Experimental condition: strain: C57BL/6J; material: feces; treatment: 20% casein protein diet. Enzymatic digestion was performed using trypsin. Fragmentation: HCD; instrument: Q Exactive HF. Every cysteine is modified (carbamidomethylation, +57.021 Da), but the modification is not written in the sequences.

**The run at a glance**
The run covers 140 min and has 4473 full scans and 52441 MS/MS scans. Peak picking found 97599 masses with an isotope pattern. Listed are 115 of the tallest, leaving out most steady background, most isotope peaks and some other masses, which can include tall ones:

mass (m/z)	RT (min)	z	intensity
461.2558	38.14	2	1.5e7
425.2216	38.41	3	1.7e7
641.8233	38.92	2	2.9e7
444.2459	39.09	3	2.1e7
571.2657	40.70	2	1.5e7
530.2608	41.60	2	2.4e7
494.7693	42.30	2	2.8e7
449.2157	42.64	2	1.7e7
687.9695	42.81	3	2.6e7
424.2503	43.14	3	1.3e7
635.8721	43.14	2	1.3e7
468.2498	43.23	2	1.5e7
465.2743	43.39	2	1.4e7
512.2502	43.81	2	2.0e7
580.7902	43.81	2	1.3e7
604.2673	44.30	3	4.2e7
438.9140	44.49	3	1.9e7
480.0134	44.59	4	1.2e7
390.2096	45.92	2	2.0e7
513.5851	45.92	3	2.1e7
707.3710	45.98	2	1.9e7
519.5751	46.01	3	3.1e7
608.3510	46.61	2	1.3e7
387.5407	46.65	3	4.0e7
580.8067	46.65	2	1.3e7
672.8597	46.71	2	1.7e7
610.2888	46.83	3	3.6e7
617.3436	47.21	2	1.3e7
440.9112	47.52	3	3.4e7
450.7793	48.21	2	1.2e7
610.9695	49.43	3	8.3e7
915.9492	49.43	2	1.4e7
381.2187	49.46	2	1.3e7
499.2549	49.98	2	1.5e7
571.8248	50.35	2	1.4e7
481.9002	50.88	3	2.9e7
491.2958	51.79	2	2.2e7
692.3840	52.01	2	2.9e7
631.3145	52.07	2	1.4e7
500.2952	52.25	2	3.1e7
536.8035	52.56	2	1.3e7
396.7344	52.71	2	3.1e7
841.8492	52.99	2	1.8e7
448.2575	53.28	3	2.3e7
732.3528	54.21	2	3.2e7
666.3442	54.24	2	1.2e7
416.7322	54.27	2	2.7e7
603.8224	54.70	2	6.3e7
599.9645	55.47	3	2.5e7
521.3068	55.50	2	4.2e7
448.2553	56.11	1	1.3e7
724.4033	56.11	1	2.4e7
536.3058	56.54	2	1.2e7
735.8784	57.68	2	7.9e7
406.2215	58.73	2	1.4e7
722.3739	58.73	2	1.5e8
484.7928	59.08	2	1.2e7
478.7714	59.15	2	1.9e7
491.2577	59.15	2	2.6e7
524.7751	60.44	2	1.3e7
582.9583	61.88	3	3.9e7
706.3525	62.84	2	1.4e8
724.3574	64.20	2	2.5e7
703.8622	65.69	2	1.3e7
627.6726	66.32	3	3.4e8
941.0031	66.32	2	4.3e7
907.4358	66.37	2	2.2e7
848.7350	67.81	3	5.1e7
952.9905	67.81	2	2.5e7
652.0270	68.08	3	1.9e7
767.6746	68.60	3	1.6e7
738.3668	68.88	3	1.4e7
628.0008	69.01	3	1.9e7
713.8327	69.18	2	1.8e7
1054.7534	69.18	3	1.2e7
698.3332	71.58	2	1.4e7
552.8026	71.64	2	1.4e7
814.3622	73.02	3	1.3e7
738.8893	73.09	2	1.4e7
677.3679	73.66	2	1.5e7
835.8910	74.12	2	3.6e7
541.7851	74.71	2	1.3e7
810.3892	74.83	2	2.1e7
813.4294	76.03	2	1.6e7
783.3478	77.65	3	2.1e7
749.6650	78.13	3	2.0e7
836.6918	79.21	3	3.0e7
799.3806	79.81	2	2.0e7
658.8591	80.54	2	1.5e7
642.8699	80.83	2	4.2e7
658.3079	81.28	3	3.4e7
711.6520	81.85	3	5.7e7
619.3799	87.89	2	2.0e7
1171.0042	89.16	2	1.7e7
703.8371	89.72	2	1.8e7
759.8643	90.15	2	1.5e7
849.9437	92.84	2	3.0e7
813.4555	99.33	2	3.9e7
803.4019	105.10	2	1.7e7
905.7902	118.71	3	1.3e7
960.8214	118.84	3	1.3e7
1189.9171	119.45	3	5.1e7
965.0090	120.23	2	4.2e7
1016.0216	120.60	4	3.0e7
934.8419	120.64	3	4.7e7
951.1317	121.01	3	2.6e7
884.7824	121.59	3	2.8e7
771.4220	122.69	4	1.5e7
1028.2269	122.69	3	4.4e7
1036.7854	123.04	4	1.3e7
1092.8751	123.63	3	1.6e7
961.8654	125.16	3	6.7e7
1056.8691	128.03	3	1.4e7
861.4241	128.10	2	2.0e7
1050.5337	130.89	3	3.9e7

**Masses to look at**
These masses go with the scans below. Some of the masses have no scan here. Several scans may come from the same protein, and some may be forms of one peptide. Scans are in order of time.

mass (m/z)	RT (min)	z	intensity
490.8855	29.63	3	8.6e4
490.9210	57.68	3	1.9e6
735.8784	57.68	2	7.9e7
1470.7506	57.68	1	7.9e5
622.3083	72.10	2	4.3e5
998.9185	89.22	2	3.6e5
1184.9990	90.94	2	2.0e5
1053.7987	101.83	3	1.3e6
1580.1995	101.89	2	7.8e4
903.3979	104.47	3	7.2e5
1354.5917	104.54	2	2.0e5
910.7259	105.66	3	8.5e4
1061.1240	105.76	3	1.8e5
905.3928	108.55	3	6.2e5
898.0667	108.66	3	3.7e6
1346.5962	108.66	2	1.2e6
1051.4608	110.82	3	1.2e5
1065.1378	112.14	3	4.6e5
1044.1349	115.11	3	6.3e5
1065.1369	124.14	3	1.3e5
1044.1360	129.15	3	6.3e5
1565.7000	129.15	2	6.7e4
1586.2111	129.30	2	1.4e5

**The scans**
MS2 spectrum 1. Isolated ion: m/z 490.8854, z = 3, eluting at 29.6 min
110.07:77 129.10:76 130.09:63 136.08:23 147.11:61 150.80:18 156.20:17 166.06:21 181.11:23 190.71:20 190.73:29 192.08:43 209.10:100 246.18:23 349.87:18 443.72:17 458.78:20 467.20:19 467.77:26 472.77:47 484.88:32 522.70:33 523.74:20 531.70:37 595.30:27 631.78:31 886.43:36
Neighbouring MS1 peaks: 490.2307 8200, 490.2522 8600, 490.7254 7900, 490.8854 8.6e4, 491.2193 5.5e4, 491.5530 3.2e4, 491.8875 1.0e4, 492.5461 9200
Peak assignments: 147.11 [y1]; 246.18 [y2]; 595.30 [y5]; 886.43 [y8]; 443.72 [y8++]; 523.74 [y9++]; 631.78 [y11++]; 467.20 [y12+++]; 209.10 [b2]; 531.70 [b10++]; 129.10 [y1-H2O]; 130.09 [y1-NH3]; 522.70 [b10-H2O++]; 181.11 [a2]; 484.88 [precursor-H2O+++]; 110.07 [imm. H]; 136.08 [imm. Y]
Possible identities: {"AHTDCPGHADYVK": "99%"}

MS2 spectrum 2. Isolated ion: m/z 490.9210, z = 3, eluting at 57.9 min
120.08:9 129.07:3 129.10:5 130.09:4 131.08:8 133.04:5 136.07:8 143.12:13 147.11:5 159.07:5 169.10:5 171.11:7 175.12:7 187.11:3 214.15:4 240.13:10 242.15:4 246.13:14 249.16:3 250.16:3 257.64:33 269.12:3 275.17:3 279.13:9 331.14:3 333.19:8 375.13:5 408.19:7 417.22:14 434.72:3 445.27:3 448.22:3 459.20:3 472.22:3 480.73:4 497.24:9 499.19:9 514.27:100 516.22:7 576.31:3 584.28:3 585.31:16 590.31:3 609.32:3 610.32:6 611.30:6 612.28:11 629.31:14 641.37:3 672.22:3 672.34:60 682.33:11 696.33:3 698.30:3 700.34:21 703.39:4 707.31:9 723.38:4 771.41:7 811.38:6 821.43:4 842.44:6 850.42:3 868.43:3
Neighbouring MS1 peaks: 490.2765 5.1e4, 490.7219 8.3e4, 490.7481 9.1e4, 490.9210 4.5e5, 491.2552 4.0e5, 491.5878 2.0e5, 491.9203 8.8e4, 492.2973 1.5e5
Peak assignments: 175.12 [y1]; 417.22 [y4]; 514.27 [y5]; 257.64 [y5++]; 585.31 [y6]; 672.34 [y7]; 771.41 [y8]; 842.44 [y9]; 242.15 [b2]; 459.20 [b4]; 516.22 [b5]; 629.31 [b6]; 700.34 [b7]; 497.24 [y5-NH3]; 499.19 [b5-NH3]; 611.30 [b6-H2O]; 612.28 [b6-NH3]; 682.33 [b7-H2O]; 868.43 [b9-H2O]; 214.15 [a2]; 131.08 [internal SA-CO]; 143.12 [internal LG-CO]; 159.07 [internal SA]; 169.10 [internal AP]; 171.11 [internal LG]; 187.11 [internal VS]; 269.12 [internal PGN]; 331.14 [internal LGC]; 133.04 [imm. C(cam)]
Possible identities: {"QLGCGLAVSAPGNAR": "99%"}

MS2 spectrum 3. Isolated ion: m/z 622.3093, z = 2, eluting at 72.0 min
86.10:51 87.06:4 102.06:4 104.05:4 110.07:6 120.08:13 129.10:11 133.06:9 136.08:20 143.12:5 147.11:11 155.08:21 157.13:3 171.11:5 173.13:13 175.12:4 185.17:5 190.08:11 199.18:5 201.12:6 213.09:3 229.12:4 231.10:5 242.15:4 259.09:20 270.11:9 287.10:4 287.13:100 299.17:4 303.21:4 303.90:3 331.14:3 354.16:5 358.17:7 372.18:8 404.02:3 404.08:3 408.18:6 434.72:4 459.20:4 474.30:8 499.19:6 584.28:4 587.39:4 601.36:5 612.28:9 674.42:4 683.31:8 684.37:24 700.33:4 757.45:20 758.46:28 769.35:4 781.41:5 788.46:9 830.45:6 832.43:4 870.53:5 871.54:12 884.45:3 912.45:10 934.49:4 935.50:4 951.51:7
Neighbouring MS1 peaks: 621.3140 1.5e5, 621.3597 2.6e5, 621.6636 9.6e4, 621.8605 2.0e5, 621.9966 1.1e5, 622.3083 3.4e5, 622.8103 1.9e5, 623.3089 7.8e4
Relative to scan 2, the neutral mass is about 227.14 Da lighter. The peaks in common include that scan's b2 and b4. Moved by the same mass: scan 2's y4 to 190.08 (y2 here), y5 to 287.13 (y3 here), y6 to 358.17 (y4 here).
Peak assignments: 133.06 [y1]; 190.08 [y2]; 287.13 [y3]; 358.17 [y4]; 242.15 [b2]; 299.17 [b3]; 459.20 [b4]; 270.11 [y3-NH3]; 499.19 [b5-NH3]; 612.28 [b6-NH3]; 683.31 [b7-NH3]; 331.14 [internal LGC]; 86.10 [imm. L/I]; 87.06 [imm. N]
Possible identities: {"QLGCGLAVSAPGN": "99%"}

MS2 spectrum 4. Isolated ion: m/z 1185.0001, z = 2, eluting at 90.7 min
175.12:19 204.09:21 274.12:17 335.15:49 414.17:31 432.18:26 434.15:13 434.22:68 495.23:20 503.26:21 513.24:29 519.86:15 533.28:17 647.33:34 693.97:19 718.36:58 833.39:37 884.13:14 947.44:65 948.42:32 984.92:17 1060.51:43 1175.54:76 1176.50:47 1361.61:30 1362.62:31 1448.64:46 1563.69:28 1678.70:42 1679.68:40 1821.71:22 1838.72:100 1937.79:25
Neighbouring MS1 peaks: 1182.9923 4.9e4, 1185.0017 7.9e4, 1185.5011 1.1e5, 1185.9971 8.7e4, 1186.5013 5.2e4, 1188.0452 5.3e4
Peak assignments: 175.12 [y1]; 335.15 [y2]; 434.22 [y3]; 533.28 [y4]; 647.33 [y5]; 718.36 [y6]; 833.39 [y7]; 947.44 [y8]; 1060.51 [y9]; 1175.54 [y10]; 1361.61 [y11]; 1448.64 [y12]; 1563.69 [y13]; 1678.70 [y14]; 1838.72 [y15]; 1937.79 [y16]; 274.12 [b2]; 432.18 [b4]; 1821.71 [y15-NH3]; 414.17 [b4-H2O]; 513.24 [b5-H2O]; 1176.50 [precursor-NH3++]; 1362.62 [y11 iso1]
Possible identities: {"SWGTVCDDSWDLNDANVVCR": "99%"}

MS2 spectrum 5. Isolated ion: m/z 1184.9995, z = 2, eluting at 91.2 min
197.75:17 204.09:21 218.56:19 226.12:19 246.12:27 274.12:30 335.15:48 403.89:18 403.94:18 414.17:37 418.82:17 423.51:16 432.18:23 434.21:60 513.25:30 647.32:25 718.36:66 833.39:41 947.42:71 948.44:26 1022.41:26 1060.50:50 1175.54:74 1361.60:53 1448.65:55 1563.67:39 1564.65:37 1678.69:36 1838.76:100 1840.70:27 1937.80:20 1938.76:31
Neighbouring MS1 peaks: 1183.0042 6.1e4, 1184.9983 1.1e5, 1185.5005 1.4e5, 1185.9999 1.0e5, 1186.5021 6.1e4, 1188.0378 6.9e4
The same precursor as scan 4. Recurring here: that scan's y9, y10, y11, y12, y13, y14, y15 and y16.
Peak assignments: 335.15 [y2]; 434.21 [y3]; 647.32 [y5]; 718.36 [y6]; 833.39 [y7]; 947.42 [y8]; 1060.50 [y9]; 1175.54 [y10]; 1361.60 [y11]; 1448.65 [y12]; 1563.67 [y13]; 1678.69 [y14]; 1838.76 [y15]; 1937.80 [y16]; 274.12 [b2]; 432.18 [b4]; 414.17 [b4-H2O]; 513.25 [b5-H2O]; 246.12 [a2]
Possible identities: {"SWGTVCDDSWDLNDANVVCR": "99%"}

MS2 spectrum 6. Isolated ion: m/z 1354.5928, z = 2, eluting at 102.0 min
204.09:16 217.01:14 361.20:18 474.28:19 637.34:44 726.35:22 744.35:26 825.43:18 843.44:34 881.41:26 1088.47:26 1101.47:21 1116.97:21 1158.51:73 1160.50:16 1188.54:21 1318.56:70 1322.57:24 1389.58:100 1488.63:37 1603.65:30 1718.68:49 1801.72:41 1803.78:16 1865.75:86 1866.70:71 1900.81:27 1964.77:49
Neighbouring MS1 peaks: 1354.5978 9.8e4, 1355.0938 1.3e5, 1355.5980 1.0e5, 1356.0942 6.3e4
Peak assignments: 361.20 [y2]; 474.28 [y3]; 637.34 [y4]; 881.41 [y6]; 1158.51 [y9]; 1318.56 [y10]; 1389.58 [y11]; 1488.63 [y12]; 1603.65 [y13]; 1718.68 [y14]; 1865.75 [y15]; 1964.77 [y16]; 1188.54 [y21++]; 744.35 [b8]; 843.44 [b9]; 1900.81 [y16-CH4SO]; 726.35 [b8-H2O]; 825.43 [b9-H2O]; 1088.47 [b11-NH3]
Possible identities: {"FGQGSGPIVM(ox)DDVACGGYEDYLWR": "99%"}

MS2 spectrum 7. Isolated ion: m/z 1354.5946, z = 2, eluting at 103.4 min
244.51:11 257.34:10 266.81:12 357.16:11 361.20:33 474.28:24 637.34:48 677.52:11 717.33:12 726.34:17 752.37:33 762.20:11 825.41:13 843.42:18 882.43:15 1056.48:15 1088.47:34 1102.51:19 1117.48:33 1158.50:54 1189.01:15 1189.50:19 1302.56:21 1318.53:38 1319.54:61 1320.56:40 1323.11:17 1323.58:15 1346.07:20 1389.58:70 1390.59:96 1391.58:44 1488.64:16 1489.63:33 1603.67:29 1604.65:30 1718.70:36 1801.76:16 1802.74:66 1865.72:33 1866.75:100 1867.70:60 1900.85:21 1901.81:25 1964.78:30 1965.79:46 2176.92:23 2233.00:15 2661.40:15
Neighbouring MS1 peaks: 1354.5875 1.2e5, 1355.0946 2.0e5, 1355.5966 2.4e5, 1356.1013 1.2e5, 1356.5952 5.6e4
Same precursor as scan 6. Shared peaks include that scan's y4, y9, y11, y12, y13, y14, y15 and y16.
Peak assignments: 361.20 [y2]; 474.28 [y3]; 637.34 [y4]; 752.37 [y5]; 1158.50 [y9]; 1318.53 [y10]; 1389.58 [y11]; 1488.64 [y12]; 1603.67 [y13]; 1718.70 [y14]; 1865.72 [y15]; 1964.78 [y16]; 843.42 [b9]; 1390.59 [b14]; 726.34 [b8-H2O]; 825.41 [b9-H2O]; 1088.47 [b11-NH3]; 1302.56 [b13-NH3]; 1346.07 [precursor-NH3++]; 1319.54 [y10 iso1]; 1965.79 [y16 iso1]
Possible identities: {"FGQGSGPIVM(ox)DDVACGGYEDYLWR": "99%"}

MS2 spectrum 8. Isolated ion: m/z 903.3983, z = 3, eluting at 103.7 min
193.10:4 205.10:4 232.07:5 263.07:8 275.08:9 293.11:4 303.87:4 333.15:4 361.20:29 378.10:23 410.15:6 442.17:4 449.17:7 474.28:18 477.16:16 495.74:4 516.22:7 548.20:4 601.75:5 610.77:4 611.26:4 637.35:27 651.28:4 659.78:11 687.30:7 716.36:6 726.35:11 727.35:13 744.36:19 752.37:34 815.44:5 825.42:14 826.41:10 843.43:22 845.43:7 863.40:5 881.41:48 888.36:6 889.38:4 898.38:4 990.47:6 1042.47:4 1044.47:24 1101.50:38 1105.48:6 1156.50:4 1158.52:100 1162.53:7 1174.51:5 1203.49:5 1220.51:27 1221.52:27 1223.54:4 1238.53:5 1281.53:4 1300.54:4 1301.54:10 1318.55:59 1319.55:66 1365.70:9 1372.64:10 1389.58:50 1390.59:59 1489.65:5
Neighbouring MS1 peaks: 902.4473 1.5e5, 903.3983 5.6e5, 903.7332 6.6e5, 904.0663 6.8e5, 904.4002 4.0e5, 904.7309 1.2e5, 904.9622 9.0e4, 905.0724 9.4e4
Same neutral mass as scan 7, in a different charge state and at about the same time. The peaks in common include that scan's b9, y2, y3, y4, y5, y9, y10 and y11.
Peak assignments: 361.20 [y2]; 474.28 [y3]; 637.35 [y4]; 752.37 [y5]; 881.41 [y6]; 1044.47 [y7]; 1101.50 [y8]; 1158.52 [y9]; 1318.55 [y10]; 659.78 [y10++]; 1389.58 [y11]; 205.10 [b2]; 333.15 [b3]; 744.36 [b8]; 843.43 [b9]; 990.47 [b10]; 1220.51 [b12]; 863.40 [y6-H2O]; 1300.54 [y10-H2O]; 516.22 [b6-H2O]; 726.35 [b8-H2O]; 825.42 [b9-H2O]; 826.41 [b9-NH3]; 1203.49 [b12-NH3]; 815.44 [a9]; 232.07 [internal AC]; 263.07 [internal M(ox)D]; 275.08 [internal CGG]; 293.11 [internal YE]; 378.10 [internal M(ox)DD]; 687.30 [internal PIVM(ox)DD]; 1221.52 [b12 iso1]; 1319.55 [y10 iso1]; 1390.59 [y11 iso1]
Possible identities: {"FGQGSGPIVM(ox)DDVACGGYEDYLWR": "99%"}

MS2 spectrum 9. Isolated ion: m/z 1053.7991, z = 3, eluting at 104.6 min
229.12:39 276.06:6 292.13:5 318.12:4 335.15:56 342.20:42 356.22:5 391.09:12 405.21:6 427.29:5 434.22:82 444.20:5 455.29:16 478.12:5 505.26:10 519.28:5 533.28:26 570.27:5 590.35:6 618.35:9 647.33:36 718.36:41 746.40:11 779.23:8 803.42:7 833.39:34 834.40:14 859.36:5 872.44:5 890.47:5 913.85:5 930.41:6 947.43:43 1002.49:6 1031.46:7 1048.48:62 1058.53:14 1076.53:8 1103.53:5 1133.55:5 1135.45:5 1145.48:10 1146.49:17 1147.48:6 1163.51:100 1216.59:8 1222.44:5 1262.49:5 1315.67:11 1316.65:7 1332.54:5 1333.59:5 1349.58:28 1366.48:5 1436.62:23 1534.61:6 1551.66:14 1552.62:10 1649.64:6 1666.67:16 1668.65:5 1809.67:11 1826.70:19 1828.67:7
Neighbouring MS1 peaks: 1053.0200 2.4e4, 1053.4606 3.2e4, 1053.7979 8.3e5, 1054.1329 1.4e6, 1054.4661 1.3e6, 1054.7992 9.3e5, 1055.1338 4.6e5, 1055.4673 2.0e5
Peak assignments: 335.15 [y2]; 434.22 [y3]; 533.28 [y4]; 647.33 [y5]; 718.36 [y6]; 833.39 [y7]; 947.43 [y8]; 1048.48 [y9]; 1163.51 [y10]; 1349.58 [y11]; 1436.62 [y12]; 1551.66 [y13]; 1666.67 [y14]; 1826.70 [y15]; 913.85 [y15++]; 1135.45 [y19++]; 229.12 [b2]; 342.20 [b3]; 455.29 [b4]; 618.35 [b5]; 746.40 [b6]; 803.42 [b7]; 1076.53 [b9]; 1133.55 [b10]; 318.12 [y2-NH3]; 930.41 [y8-NH3]; 1031.46 [y9-NH3]; 1145.48 [y10-H2O]; 1146.49 [y10-NH3]; 1332.54 [y11-NH3]; 1534.61 [y13-NH3]; 1649.64 [y14-NH3]; 1809.67 [y15-NH3]; 872.44 [b8-H2O]; 1058.53 [b9-H2O]; 1216.59 [b11-H2O]; 1315.67 [b12-H2O]; 1316.65 [b12-NH3]; 427.29 [a4]; 590.35 [a5]; 276.06 [internal CD]; 292.13 [internal YQ]; 356.22 [internal EIL]; 391.09 [internal CDD]; 405.21 [internal LYQ]; 478.12 [internal CDDS]
Possible identities: {"VEILYQGSWGTVCDDSWDTNDANVVCR": "99%"}

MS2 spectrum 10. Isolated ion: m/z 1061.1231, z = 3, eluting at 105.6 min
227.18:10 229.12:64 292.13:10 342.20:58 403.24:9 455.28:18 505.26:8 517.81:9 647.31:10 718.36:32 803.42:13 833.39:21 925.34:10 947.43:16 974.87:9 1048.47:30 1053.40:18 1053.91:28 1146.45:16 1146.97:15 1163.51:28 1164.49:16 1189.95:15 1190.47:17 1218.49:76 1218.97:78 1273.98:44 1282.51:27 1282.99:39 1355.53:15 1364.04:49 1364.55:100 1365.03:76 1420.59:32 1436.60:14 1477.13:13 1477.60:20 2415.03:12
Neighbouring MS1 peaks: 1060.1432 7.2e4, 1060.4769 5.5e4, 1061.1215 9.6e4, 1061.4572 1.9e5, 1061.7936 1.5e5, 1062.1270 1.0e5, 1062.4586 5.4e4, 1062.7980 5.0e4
Relative to scan 9, the neutral mass is about 21.97 Da heavier. Recurring here: that scan's b4, b7, y6, y7, y8, y9, y10 and y12. Shifted by that mass, divided by the ion's charge: that scan's y19++ to 1146.45.
Peak assignments: 718.36 [y6]; 833.39 [y7]; 947.43 [y8]; 1048.47 [y9]; 1163.51 [y10]; 1436.60 [y12]; 1053.40 [y18++]; 1146.45 [y19++]; 1189.95 [y20++]; 1218.49 [y21++]; 1282.51 [y22++]; 1364.04 [y23++]; 1420.59 [y24++]; 1477.13 [y25++]; 229.12 [b2]; 342.20 [b3]; 455.28 [b4]; 803.42 [b7]; 1273.98 [y22-NH3++]; 1355.53 [y23-NH3++]; 227.18 [internal IL]; 292.13 [internal YQ]; 1053.91 [y18++ iso1]; 1364.55 [y23++ iso1]
Possible identities: {"VEILYQGSWGTVCDDSWDTNDANVVCR, carrying a sodium ion in place of a proton (+21.982 Da) at an undetermined site": "90%"}

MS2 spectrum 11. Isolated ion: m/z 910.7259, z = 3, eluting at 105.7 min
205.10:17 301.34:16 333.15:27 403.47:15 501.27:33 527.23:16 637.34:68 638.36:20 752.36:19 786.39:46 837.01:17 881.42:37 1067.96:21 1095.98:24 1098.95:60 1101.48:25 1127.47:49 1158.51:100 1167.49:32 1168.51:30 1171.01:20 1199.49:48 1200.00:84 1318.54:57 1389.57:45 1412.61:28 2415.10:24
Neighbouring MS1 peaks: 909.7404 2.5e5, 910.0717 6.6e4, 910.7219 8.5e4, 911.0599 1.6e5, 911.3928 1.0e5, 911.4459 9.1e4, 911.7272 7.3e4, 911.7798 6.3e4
Compared with scan 7, the neutral mass is about 21.98 Da heavier. The peaks in common include scan 7's y4, y5, y9, y10 and y11.
Peak assignments: 637.34 [y4]; 752.36 [y5]; 881.42 [y6]; 1101.48 [y8]; 1158.51 [y9]; 1318.54 [y10]; 1389.57 [y11]; 1098.95 [y18++]; 1171.01 [y20++]; 1199.49 [y21++]; 205.10 [b2]; 333.15 [b3]; 1127.47 [b11]; 1412.61 [b14]; 1200.00 [y21++ iso1]
Possible identities: {"FGQGSGPIVM(ox)DDVACGGYEDYLWR and a sodium ion in place of a proton (+21.982 Da), position not fixed by the fragments": "90%"}

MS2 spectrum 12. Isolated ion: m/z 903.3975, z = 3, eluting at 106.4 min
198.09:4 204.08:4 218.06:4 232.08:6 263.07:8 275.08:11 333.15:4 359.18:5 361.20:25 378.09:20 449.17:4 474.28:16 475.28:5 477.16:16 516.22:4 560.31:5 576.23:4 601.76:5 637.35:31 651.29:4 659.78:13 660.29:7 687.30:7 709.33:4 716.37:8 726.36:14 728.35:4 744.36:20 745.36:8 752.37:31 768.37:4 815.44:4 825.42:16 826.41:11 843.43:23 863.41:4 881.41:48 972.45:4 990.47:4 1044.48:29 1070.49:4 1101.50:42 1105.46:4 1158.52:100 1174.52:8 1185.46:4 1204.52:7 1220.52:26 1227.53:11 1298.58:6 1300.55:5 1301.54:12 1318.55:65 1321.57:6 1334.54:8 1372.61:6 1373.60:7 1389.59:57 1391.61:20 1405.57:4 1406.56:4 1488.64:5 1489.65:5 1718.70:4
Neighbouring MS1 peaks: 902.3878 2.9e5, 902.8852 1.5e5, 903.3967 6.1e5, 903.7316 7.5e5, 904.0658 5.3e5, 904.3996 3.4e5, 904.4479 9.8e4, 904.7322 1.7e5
The same neutral mass as scan 6, at another charge, but 4 min later. Shared peaks include scan 6's y3, y4, y6, y9, y10, y11, y12 and y14.
Peak assignments: 361.20 [y2]; 474.28 [y3]; 637.35 [y4]; 752.37 [y5]; 881.41 [y6]; 1044.48 [y7]; 1101.50 [y8]; 1158.52 [y9]; 1318.55 [y10]; 659.78 [y10++]; 1389.59 [y11]; 1488.64 [y12]; 1718.70 [y14]; 333.15 [b3]; 744.36 [b8]; 843.43 [b9]; 990.47 [b10]; 1220.52 [b12]; 863.41 [y6-H2O]; 1300.55 [y10-H2O]; 516.22 [b6-H2O]; 726.36 [b8-H2O]; 825.42 [b9-H2O]; 826.41 [b9-NH3]; 972.45 [b10-H2O]; 1372.61 [b14-H2O]; 1373.60 [b14-NH3]; 716.37 [a8]; 815.44 [a9]; 204.08 [internal AC-CO]; 218.06 [internal CG]; 232.08 [internal AC]; 263.07 [internal M(ox)D]; 275.08 [internal CGG]; 378.09 [internal M(ox)DD]; 687.30 [internal PIVM(ox)DD]; 1489.65 [y12 iso1]
Possible identities: {"FGQGSGPIVM(ox)DDVACGGYEDYLWR": "99%"}

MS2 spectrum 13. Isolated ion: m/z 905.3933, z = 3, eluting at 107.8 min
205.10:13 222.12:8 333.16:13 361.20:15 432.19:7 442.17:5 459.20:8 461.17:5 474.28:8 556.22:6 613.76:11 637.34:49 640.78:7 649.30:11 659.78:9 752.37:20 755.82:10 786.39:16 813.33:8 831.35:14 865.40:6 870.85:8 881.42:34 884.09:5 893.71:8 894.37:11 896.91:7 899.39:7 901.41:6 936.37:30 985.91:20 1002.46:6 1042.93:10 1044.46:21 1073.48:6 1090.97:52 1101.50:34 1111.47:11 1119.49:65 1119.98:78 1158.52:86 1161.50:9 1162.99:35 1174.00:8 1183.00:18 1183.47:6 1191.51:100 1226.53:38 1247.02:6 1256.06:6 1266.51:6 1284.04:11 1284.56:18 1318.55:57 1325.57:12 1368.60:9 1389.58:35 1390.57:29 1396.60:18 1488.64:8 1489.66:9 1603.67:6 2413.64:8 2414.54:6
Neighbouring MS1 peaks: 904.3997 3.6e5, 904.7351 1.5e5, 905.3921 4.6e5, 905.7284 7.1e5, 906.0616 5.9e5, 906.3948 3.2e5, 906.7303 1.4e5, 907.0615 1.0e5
Compared with scan 11, the neutral mass is about 16.00 Da lighter. Recurring here: scan 11's b3, y4, y5, y6, y8, y9, y10 and y11. Shifted by that mass, divided by the ion's charge: scan 11's b11 to 1111.47, b14 to 1396.60, y18++ to 1090.97, y20++ to 1162.99, y21++ to 1191.51.
Peak assignments: 361.20 [y2]; 474.28 [y3]; 637.34 [y4]; 752.37 [y5]; 881.42 [y6]; 1044.46 [y7]; 1101.50 [y8]; 1158.52 [y9]; 1318.55 [y10]; 659.78 [y10++]; 1389.58 [y11]; 1488.64 [y12]; 1603.67 [y13]; 870.85 [y14++]; 936.37 [y15++]; 985.91 [y16++]; 1090.97 [y18++]; 1119.49 [y19++]; 1162.99 [y20++]; 1191.51 [y21++]; 1284.04 [y23++]; 205.10 [b2]; 333.16 [b3]; 1111.47 [b11]; 1226.53 [b12]; 1325.57 [b13]; 1396.60 [b14]; 1183.00 [y21-NH3++]; 1247.02 [y22-NH3++]; 459.20 [b5-H2O]; 899.39 [precursor-H2O+++]; 1489.66 [y12 iso1]
Possible identities: {"FGQGSGPIVMDDVACGGYEDYLWR plus a sodium ion in place of a proton (+21.982 Da), site not determined": "90%"}

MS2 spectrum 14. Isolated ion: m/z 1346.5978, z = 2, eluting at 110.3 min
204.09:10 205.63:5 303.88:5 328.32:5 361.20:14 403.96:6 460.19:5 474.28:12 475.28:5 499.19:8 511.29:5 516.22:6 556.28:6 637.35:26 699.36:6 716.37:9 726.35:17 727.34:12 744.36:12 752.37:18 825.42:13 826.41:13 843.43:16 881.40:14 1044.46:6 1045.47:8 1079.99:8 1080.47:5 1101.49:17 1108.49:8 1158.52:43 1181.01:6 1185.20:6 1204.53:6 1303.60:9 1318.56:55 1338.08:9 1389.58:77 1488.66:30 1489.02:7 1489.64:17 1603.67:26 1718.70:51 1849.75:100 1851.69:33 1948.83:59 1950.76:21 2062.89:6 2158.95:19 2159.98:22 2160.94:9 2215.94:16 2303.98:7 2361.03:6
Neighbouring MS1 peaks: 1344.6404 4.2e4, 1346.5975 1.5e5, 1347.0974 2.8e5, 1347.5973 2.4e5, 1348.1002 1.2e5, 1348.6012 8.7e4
Relative to scan 12, the neutral mass is about 15.99 Da lighter. Recurring here: scan 12's y6, y7, y8, y9, y10, y11, y12 and y14. Shifted by that mass: that scan's b12 to 1204.53.
Peak assignments: 361.20 [y2]; 474.28 [y3]; 637.35 [y4]; 752.37 [y5]; 881.40 [y6]; 1044.46 [y7]; 1101.49 [y8]; 1158.52 [y9]; 1318.56 [y10]; 1389.58 [y11]; 1488.66 [y12]; 1603.67 [y13]; 1718.70 [y14]; 1849.75 [y15]; 1948.83 [y16]; 2158.95 [y18]; 1079.99 [y18++]; 2215.94 [y19]; 1108.49 [y19++]; 744.36 [b8]; 843.43 [b9]; 1204.53 [b12]; 1303.60 [b13]; 460.19 [b5-NH3]; 516.22 [b6-H2O]; 726.35 [b8-H2O]; 727.34 [b8-NH3]; 825.42 [b9-H2O]; 826.41 [b9-NH3]; 716.37 [a8]; 1338.08 [precursor-NH3++]; 556.28 [internal PIVMD]; 1045.47 [y7 iso1]
Possible identities: {"FGQGSGPIVMDDVACGGYEDYLWR": "99%"}

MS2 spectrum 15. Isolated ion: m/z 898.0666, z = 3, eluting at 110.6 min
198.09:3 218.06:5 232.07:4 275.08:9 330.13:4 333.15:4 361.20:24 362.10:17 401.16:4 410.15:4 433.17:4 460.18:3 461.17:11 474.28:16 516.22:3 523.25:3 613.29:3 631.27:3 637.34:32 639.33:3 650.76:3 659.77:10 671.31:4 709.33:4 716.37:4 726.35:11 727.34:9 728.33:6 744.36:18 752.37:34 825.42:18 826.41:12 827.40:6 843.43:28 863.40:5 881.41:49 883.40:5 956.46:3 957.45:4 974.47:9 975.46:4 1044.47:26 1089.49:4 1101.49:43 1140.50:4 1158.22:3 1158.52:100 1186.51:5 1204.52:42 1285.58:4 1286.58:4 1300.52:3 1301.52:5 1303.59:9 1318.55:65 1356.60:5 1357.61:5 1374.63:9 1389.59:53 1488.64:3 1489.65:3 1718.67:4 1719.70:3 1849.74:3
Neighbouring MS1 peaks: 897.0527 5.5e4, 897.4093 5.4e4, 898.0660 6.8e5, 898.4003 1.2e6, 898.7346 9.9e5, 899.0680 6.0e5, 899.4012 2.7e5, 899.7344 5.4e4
Same neutral mass as scan 14, at another charge and at about the same time. Recurring here: that scan's y6, y7, y8, y9, y10, y11, y12 and y15.
Peak assignments: 361.20 [y2]; 474.28 [y3]; 637.34 [y4]; 752.37 [y5]; 881.41 [y6]; 1044.47 [y7]; 1101.49 [y8]; 1158.52 [y9]; 1318.55 [y10]; 659.77 [y10++]; 1389.59 [y11]; 1488.64 [y12]; 1849.74 [y15]; 333.15 [b3]; 631.27 [b7]; 744.36 [b8]; 843.43 [b9]; 974.47 [b10]; 1204.52 [b12]; 1303.59 [b13]; 1374.63 [b14]; 863.40 [y6-H2O]; 1140.50 [y9-H2O]; 1301.52 [y10-NH3]; 460.18 [b5-NH3]; 516.22 [b6-H2O]; 726.35 [b8-H2O]; 727.34 [b8-NH3]; 825.42 [b9-H2O]; 826.41 [b9-NH3]; 956.46 [b10-H2O]; 957.45 [b10-NH3]; 1186.51 [b12-H2O]; 1285.58 [b13-H2O]; 1357.61 [b14-NH3]; 716.37 [a8]; 218.06 [internal CG]; 232.07 [internal AC]; 275.08 [internal CGG]; 330.13 [internal DDV]; 362.10 [internal MDD]; 401.16 [internal DDVA]; 461.17 [internal VMDD]; 671.31 [internal PIVMDD]; 1286.58 [b13-H2O iso1]; 1489.65 [y12 iso1]
Possible identities: {"FGQGSGPIVMDDVACGGYEDYLWR": "99%"}

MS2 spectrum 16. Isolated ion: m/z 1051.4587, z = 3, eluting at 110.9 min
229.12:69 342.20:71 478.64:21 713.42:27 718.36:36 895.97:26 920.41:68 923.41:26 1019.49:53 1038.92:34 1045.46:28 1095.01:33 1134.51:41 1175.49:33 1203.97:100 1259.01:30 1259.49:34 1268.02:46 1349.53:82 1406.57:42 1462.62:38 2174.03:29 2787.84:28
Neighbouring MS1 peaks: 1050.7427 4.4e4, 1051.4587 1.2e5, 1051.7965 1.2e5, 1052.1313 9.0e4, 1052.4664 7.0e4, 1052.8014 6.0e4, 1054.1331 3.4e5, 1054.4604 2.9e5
Peak assignments: 718.36 [y6]; 920.41 [y8]; 1019.49 [y9]; 1134.51 [y10]; 1038.92 [y18++]; 1175.49 [y20++]; 1203.97 [y21++]; 1268.02 [y22++]; 1349.53 [y23++]; 1462.62 [y25++]; 229.12 [b2]; 342.20 [b3]; 1259.01 [y22-H2O++]; 1259.49 [y22-NH3++]; 1045.46 [precursor-H2O+++]
Possible identities: {"VEILYQGSWGTVCDDSWDVSDANVVCR, carrying a sodium ion in place of a proton (+21.982 Da) at an undetermined site": "40%"}

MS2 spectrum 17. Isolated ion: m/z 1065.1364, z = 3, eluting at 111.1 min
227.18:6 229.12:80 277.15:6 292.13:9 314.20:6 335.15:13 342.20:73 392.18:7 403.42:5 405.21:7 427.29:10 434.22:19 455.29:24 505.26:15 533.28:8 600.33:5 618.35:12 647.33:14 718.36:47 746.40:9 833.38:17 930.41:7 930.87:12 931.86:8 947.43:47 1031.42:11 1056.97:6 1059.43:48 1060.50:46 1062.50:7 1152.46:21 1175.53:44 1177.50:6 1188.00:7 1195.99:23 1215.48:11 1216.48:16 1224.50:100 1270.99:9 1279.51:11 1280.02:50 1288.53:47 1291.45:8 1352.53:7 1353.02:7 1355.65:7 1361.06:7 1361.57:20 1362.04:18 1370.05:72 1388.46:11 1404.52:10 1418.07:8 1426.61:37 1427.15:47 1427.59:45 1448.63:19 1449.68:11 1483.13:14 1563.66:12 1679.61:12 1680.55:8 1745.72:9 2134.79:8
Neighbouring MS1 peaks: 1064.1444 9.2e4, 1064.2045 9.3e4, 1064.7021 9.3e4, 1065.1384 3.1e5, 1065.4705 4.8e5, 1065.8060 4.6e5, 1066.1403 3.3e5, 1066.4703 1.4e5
Against scan 4, this peptide measures about 824.40 Da heavier. Recurring here: that scan's y5, y6, y7, y8, y9, y10, y12 and y13.
Peak assignments: 335.15 [y2]; 434.22 [y3]; 533.28 [y4]; 647.33 [y5]; 718.36 [y6]; 833.38 [y7]; 947.43 [y8]; 1060.50 [y9]; 1175.53 [y10]; 1448.63 [y12]; 1563.66 [y13]; 930.87 [y15++]; 1059.43 [y18++]; 1152.46 [y19++]; 1195.99 [y20++]; 1224.50 [y21++]; 1288.53 [y22++]; 1370.05 [y23++]; 1426.61 [y24++]; 1483.13 [y25++]; 229.12 [b2]; 342.20 [b3]; 455.29 [b4]; 618.35 [b5]; 746.40 [b6]; 1745.72 [b15]; 930.41 [y8-NH3]; 1215.48 [y21-H2O++]; 1279.51 [y22-H2O++]; 1280.02 [y22-NH3++]; 1361.06 [y23-H2O++]; 1361.57 [y23-NH3++]; 1418.07 [y24-NH3++]; 600.33 [b5-H2O]; 314.20 [a3]; 427.29 [a4]; 227.18 [internal IL]; 277.15 [internal LY]; 292.13 [internal YQ]; 405.21 [internal LYQ]
Possible identities: {"VEILYQGSWGTVCDDSWDLNDANVVCR + a sodium ion in place of a proton (+21.982 Da) (site open)": "90%"}

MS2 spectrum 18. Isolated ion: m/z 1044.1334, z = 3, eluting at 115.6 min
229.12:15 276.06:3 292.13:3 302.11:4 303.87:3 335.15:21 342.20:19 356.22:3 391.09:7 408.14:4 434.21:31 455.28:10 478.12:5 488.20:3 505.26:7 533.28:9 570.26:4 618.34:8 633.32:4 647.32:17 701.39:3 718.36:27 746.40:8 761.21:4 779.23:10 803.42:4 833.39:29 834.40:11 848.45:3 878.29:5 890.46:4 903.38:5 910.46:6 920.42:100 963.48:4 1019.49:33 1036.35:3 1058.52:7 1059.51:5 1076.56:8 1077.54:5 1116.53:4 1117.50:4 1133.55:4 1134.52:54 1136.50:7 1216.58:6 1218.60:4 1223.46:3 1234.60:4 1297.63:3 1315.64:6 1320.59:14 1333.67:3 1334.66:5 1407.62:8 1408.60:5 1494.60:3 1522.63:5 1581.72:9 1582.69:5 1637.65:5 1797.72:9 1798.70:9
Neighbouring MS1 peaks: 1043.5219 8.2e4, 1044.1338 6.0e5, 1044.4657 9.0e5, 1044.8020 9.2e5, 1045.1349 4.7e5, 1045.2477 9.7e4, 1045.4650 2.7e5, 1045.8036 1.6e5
Peak assignments: 335.15 [y2]; 434.21 [y3]; 533.28 [y4]; 647.32 [y5]; 718.36 [y6]; 833.39 [y7]; 920.42 [y8]; 1019.49 [y9]; 1134.52 [y10]; 1320.59 [y11]; 1407.62 [y12]; 1797.72 [y15]; 229.12 [b2]; 342.20 [b3]; 455.28 [b4]; 618.34 [b5]; 746.40 [b6]; 803.42 [b7]; 890.46 [b8]; 1133.55 [b10]; 1234.60 [b11]; 1333.67 [b12]; 1117.50 [y10-NH3]; 1058.52 [b9-H2O]; 1059.51 [b9-NH3]; 1116.53 [b10-NH3]; 1216.58 [b11-H2O]; 1315.64 [b12-H2O]; 276.06 [internal CD]; 292.13 [internal YQ]; 302.11 [internal WD]; 356.22 [internal EIL]; 391.09 [internal CDD]; 478.12 [internal CDDS]
Possible identities: {"VEILYQGSWGTVCDDSWDVSDANVVCR": "99%"}

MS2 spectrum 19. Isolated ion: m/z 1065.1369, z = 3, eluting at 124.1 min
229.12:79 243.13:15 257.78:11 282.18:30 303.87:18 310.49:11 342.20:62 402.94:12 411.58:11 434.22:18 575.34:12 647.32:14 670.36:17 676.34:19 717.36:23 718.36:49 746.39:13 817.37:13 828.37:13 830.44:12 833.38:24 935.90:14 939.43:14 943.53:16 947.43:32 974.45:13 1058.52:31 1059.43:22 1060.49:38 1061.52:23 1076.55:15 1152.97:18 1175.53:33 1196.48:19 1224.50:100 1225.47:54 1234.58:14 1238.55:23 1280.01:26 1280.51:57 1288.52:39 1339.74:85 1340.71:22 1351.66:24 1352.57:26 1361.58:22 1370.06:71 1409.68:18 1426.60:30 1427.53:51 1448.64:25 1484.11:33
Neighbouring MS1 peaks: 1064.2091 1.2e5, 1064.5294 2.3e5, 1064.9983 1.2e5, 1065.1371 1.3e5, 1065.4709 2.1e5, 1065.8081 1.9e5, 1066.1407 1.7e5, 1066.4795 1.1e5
Same precursor as scan 17, but 13 min later. The peaks in common include scan 17's y8, y10, y12, y18++, y21++, y22++, y23++ and y24++.
Peak assignments: 434.22 [y3]; 647.32 [y5]; 718.36 [y6]; 833.38 [y7]; 947.43 [y8]; 1175.53 [y10]; 1448.64 [y12]; 1059.43 [y18++]; 1224.50 [y21++]; 1288.52 [y22++]; 1370.06 [y23++]; 1426.60 [y24++]; 229.12 [b2]; 342.20 [b3]; 746.39 [b6]; 1076.55 [b9]; 1234.58 [b11]; 1280.01 [y22-NH3++]; 1361.58 [y23-NH3++]; 1058.52 [b9-H2O]; 243.13 [internal EI]; 1280.51 [y22-NH3++ iso1]
Possible identities: {"VEILYQGSWGTVCDDSWDLNDANVVCR with a sodium ion in place of a proton (+21.982 Da) (unlocalised)": "90%"}

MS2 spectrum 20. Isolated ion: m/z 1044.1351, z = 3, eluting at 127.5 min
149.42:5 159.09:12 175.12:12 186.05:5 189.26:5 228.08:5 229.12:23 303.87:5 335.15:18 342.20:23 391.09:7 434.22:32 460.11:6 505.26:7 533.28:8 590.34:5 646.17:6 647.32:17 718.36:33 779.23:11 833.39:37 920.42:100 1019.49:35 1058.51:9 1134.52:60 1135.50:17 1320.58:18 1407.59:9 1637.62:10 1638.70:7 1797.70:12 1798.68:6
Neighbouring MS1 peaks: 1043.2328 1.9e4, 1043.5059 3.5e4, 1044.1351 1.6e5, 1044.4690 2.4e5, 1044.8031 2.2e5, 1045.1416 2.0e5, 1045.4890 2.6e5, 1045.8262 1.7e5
Same precursor as scan 18, but 12 min later. Shared peaks include that scan's y5, y6, y7, y8, y9, y10, y11 and y15.
Peak assignments: 175.12 [y1]; 335.15 [y2]; 434.22 [y3]; 533.28 [y4]; 647.32 [y5]; 718.36 [y6]; 833.39 [y7]; 920.42 [y8]; 1019.49 [y9]; 1134.52 [y10]; 1320.58 [y11]; 1797.70 [y15]; 229.12 [b2]; 342.20 [b3]; 1058.51 [b9-H2O]; 391.09 [internal CDD]; 159.09 [imm. W]
Possible identities: {"VEILYQGSWGTVCDDSWDVSDANVVCR": "98%"}

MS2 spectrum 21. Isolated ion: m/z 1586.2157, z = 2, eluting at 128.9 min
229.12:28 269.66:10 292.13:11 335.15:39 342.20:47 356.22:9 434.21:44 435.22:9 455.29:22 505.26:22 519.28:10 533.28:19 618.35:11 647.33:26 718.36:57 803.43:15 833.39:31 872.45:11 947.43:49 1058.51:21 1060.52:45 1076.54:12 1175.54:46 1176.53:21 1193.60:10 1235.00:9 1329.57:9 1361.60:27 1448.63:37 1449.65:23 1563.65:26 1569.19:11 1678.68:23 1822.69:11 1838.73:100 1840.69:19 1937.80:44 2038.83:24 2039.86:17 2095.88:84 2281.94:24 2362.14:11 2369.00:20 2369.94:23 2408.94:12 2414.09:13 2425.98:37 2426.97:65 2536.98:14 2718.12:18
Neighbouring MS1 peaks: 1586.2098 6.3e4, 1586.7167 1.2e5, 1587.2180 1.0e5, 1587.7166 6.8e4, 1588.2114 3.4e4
Relative to scan 17, this peptide measures about 21.97 Da lighter. The peaks in common include scan 17's y5, y6, y7, y8, y9, y10, y12 and y13.
Peak assignments: 335.15 [y2]; 434.21 [y3]; 533.28 [y4]; 647.33 [y5]; 718.36 [y6]; 833.39 [y7]; 947.43 [y8]; 1060.52 [y9]; 1175.54 [y10]; 1361.60 [y11]; 1448.63 [y12]; 1563.65 [y13]; 1678.68 [y14]; 1838.73 [y15]; 1937.80 [y16]; 2038.83 [y17]; 2095.88 [y18]; 2281.94 [y19]; 2369.00 [y20]; 2425.98 [y21]; 229.12 [b2]; 342.20 [b3]; 455.29 [b4]; 618.35 [b5]; 803.43 [b7]; 1076.54 [b9]; 2408.94 [y21-NH3]; 2536.98 [y22-NH3]; 872.45 [b8-H2O]; 1058.51 [b9-H2O]; 292.13 [internal YQ]; 356.22 [internal EIL]; 2426.97 [y21 iso1]
Possible identities: {"VEILYQGSWGTVCDDSWDLNDANVVCR": "99%"}

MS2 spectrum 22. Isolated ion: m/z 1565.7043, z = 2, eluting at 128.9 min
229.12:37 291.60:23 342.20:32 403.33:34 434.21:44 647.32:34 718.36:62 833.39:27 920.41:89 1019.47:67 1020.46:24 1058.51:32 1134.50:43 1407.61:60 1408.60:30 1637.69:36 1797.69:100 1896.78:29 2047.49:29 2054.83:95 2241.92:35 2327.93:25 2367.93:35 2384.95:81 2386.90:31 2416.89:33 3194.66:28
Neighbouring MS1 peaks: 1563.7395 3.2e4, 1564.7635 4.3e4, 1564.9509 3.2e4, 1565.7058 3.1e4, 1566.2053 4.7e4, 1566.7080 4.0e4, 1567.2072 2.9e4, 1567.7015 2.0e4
The same neutral mass as scan 20, at another charge. Recurring here: scan 20's b3, y3, y5, y6, y7, y8, y10 and y15.
Peak assignments: 434.21 [y3]; 647.32 [y5]; 718.36 [y6]; 833.39 [y7]; 920.41 [y8]; 1019.47 [y9]; 1134.50 [y10]; 1407.61 [y12]; 1637.69 [y14]; 1797.69 [y15]; 1896.78 [y16]; 2054.83 [y18]; 2327.93 [y20]; 2384.95 [y21]; 229.12 [b2]; 342.20 [b3]; 2367.93 [y21-NH3]; 1058.51 [b9-H2O]
Possible identities: {"VEILYQGSWGTVCDDSWDVSDANVVCR": "99%"}

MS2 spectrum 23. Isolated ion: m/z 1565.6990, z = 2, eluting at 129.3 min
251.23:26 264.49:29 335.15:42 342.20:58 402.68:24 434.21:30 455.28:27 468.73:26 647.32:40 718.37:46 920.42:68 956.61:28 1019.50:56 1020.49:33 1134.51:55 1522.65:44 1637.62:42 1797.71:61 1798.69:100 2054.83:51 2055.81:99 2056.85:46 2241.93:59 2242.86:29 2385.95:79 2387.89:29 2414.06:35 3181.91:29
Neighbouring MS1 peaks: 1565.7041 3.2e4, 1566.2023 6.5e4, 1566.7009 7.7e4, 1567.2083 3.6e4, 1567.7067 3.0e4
The same neutral mass as scan 20, in a different charge state, but 2 min later. The peaks in common include that scan's y2, y3, y5, y6, y8, y9, y10 and y15.
Peak assignments: 335.15 [y2]; 434.21 [y3]; 647.32 [y5]; 718.37 [y6]; 920.42 [y8]; 1019.50 [y9]; 1134.51 [y10]; 1522.65 [y13]; 1797.71 [y15]; 2054.83 [y18]; 342.20 [b3]; 455.28 [b4]
Possible identities: {"VEILYQGSWGTVCDDSWDVSDANVVCR": "90%"}

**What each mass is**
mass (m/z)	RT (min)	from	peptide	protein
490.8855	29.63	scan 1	AHTDCPGHADYVK	Tufm
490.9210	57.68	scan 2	QLGCGLAVSAPGNAR	Dmbt1
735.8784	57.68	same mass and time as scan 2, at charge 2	QLGCGLAVSAPGNAR	Dmbt1
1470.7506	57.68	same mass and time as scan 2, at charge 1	QLGCGLAVSAPGNAR	Dmbt1
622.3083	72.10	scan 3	QLGCGLAVSAPGN	Dmbt1
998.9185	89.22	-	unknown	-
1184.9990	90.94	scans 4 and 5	SWGTVCDDSWDLNDANVVCR	Dmbt1
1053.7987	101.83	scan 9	VEILYQGSWGTVCDDSWDTNDANVVCR	Dmbt1
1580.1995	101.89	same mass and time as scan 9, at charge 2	VEILYQGSWGTVCDDSWDTNDANVVCR	Dmbt1
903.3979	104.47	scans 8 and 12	FGQGSGPIVM(ox)DDVACGGYEDYLWR	Dmbt1
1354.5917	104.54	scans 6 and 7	FGQGSGPIVM(ox)DDVACGGYEDYLWR	Dmbt1
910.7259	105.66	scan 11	FGQGSGPIVM(ox)DDVACGGYEDYLWR plus a sodium ion in place of a proton (+21.982 Da), site not determined	Dmbt1
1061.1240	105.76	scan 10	VEILYQGSWGTVCDDSWDTNDANVVCR with a sodium ion in place of a proton (+21.982 Da); the site is not settled	Dmbt1
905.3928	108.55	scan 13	FGQGSGPIVMDDVACGGYEDYLWR with a sodium ion in place of a proton (+21.982 Da); the site is not settled	Dmbt1
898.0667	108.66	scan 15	FGQGSGPIVMDDVACGGYEDYLWR	Dmbt1
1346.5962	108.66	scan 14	FGQGSGPIVMDDVACGGYEDYLWR	Dmbt1
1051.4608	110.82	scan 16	VEILYQGSWGTVCDDSWDVSDANVVCR plus a sodium ion in place of a proton (+21.982 Da), site not determined (only a guess)	Dmbt1, if the peptide is right
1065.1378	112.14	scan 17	VEILYQGSWGTVCDDSWDLNDANVVCR with a sodium ion in place of a proton (+21.982 Da) (unlocalised)	Dmbt1
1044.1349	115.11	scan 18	VEILYQGSWGTVCDDSWDVSDANVVCR	Dmbt1
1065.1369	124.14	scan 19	VEILYQGSWGTVCDDSWDLNDANVVCR + a sodium ion in place of a proton (+21.982 Da) (site open)	Dmbt1
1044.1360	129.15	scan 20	VEILYQGSWGTVCDDSWDVSDANVVCR	Dmbt1
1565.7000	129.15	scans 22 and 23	VEILYQGSWGTVCDDSWDVSDANVVCR	Dmbt1
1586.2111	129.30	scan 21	VEILYQGSWGTVCDDSWDLNDANVVCR	Dmbt1

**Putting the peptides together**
- Scans 2, 3, 4, 5, 6, 7, 8, 9, 10, 11, 12, 13, 14, 15, 17, 18, 19, 20, 21, 22 and 23: 7 peptides of Scavenger receptor cysteine-rich domain-containing protein DMBT1 (Dmbt1, Q60997, Mus musculus). These scans cover residues 50-115, 199-225 and 337-363 of its 2085 residues. Scan 16 may belong here too.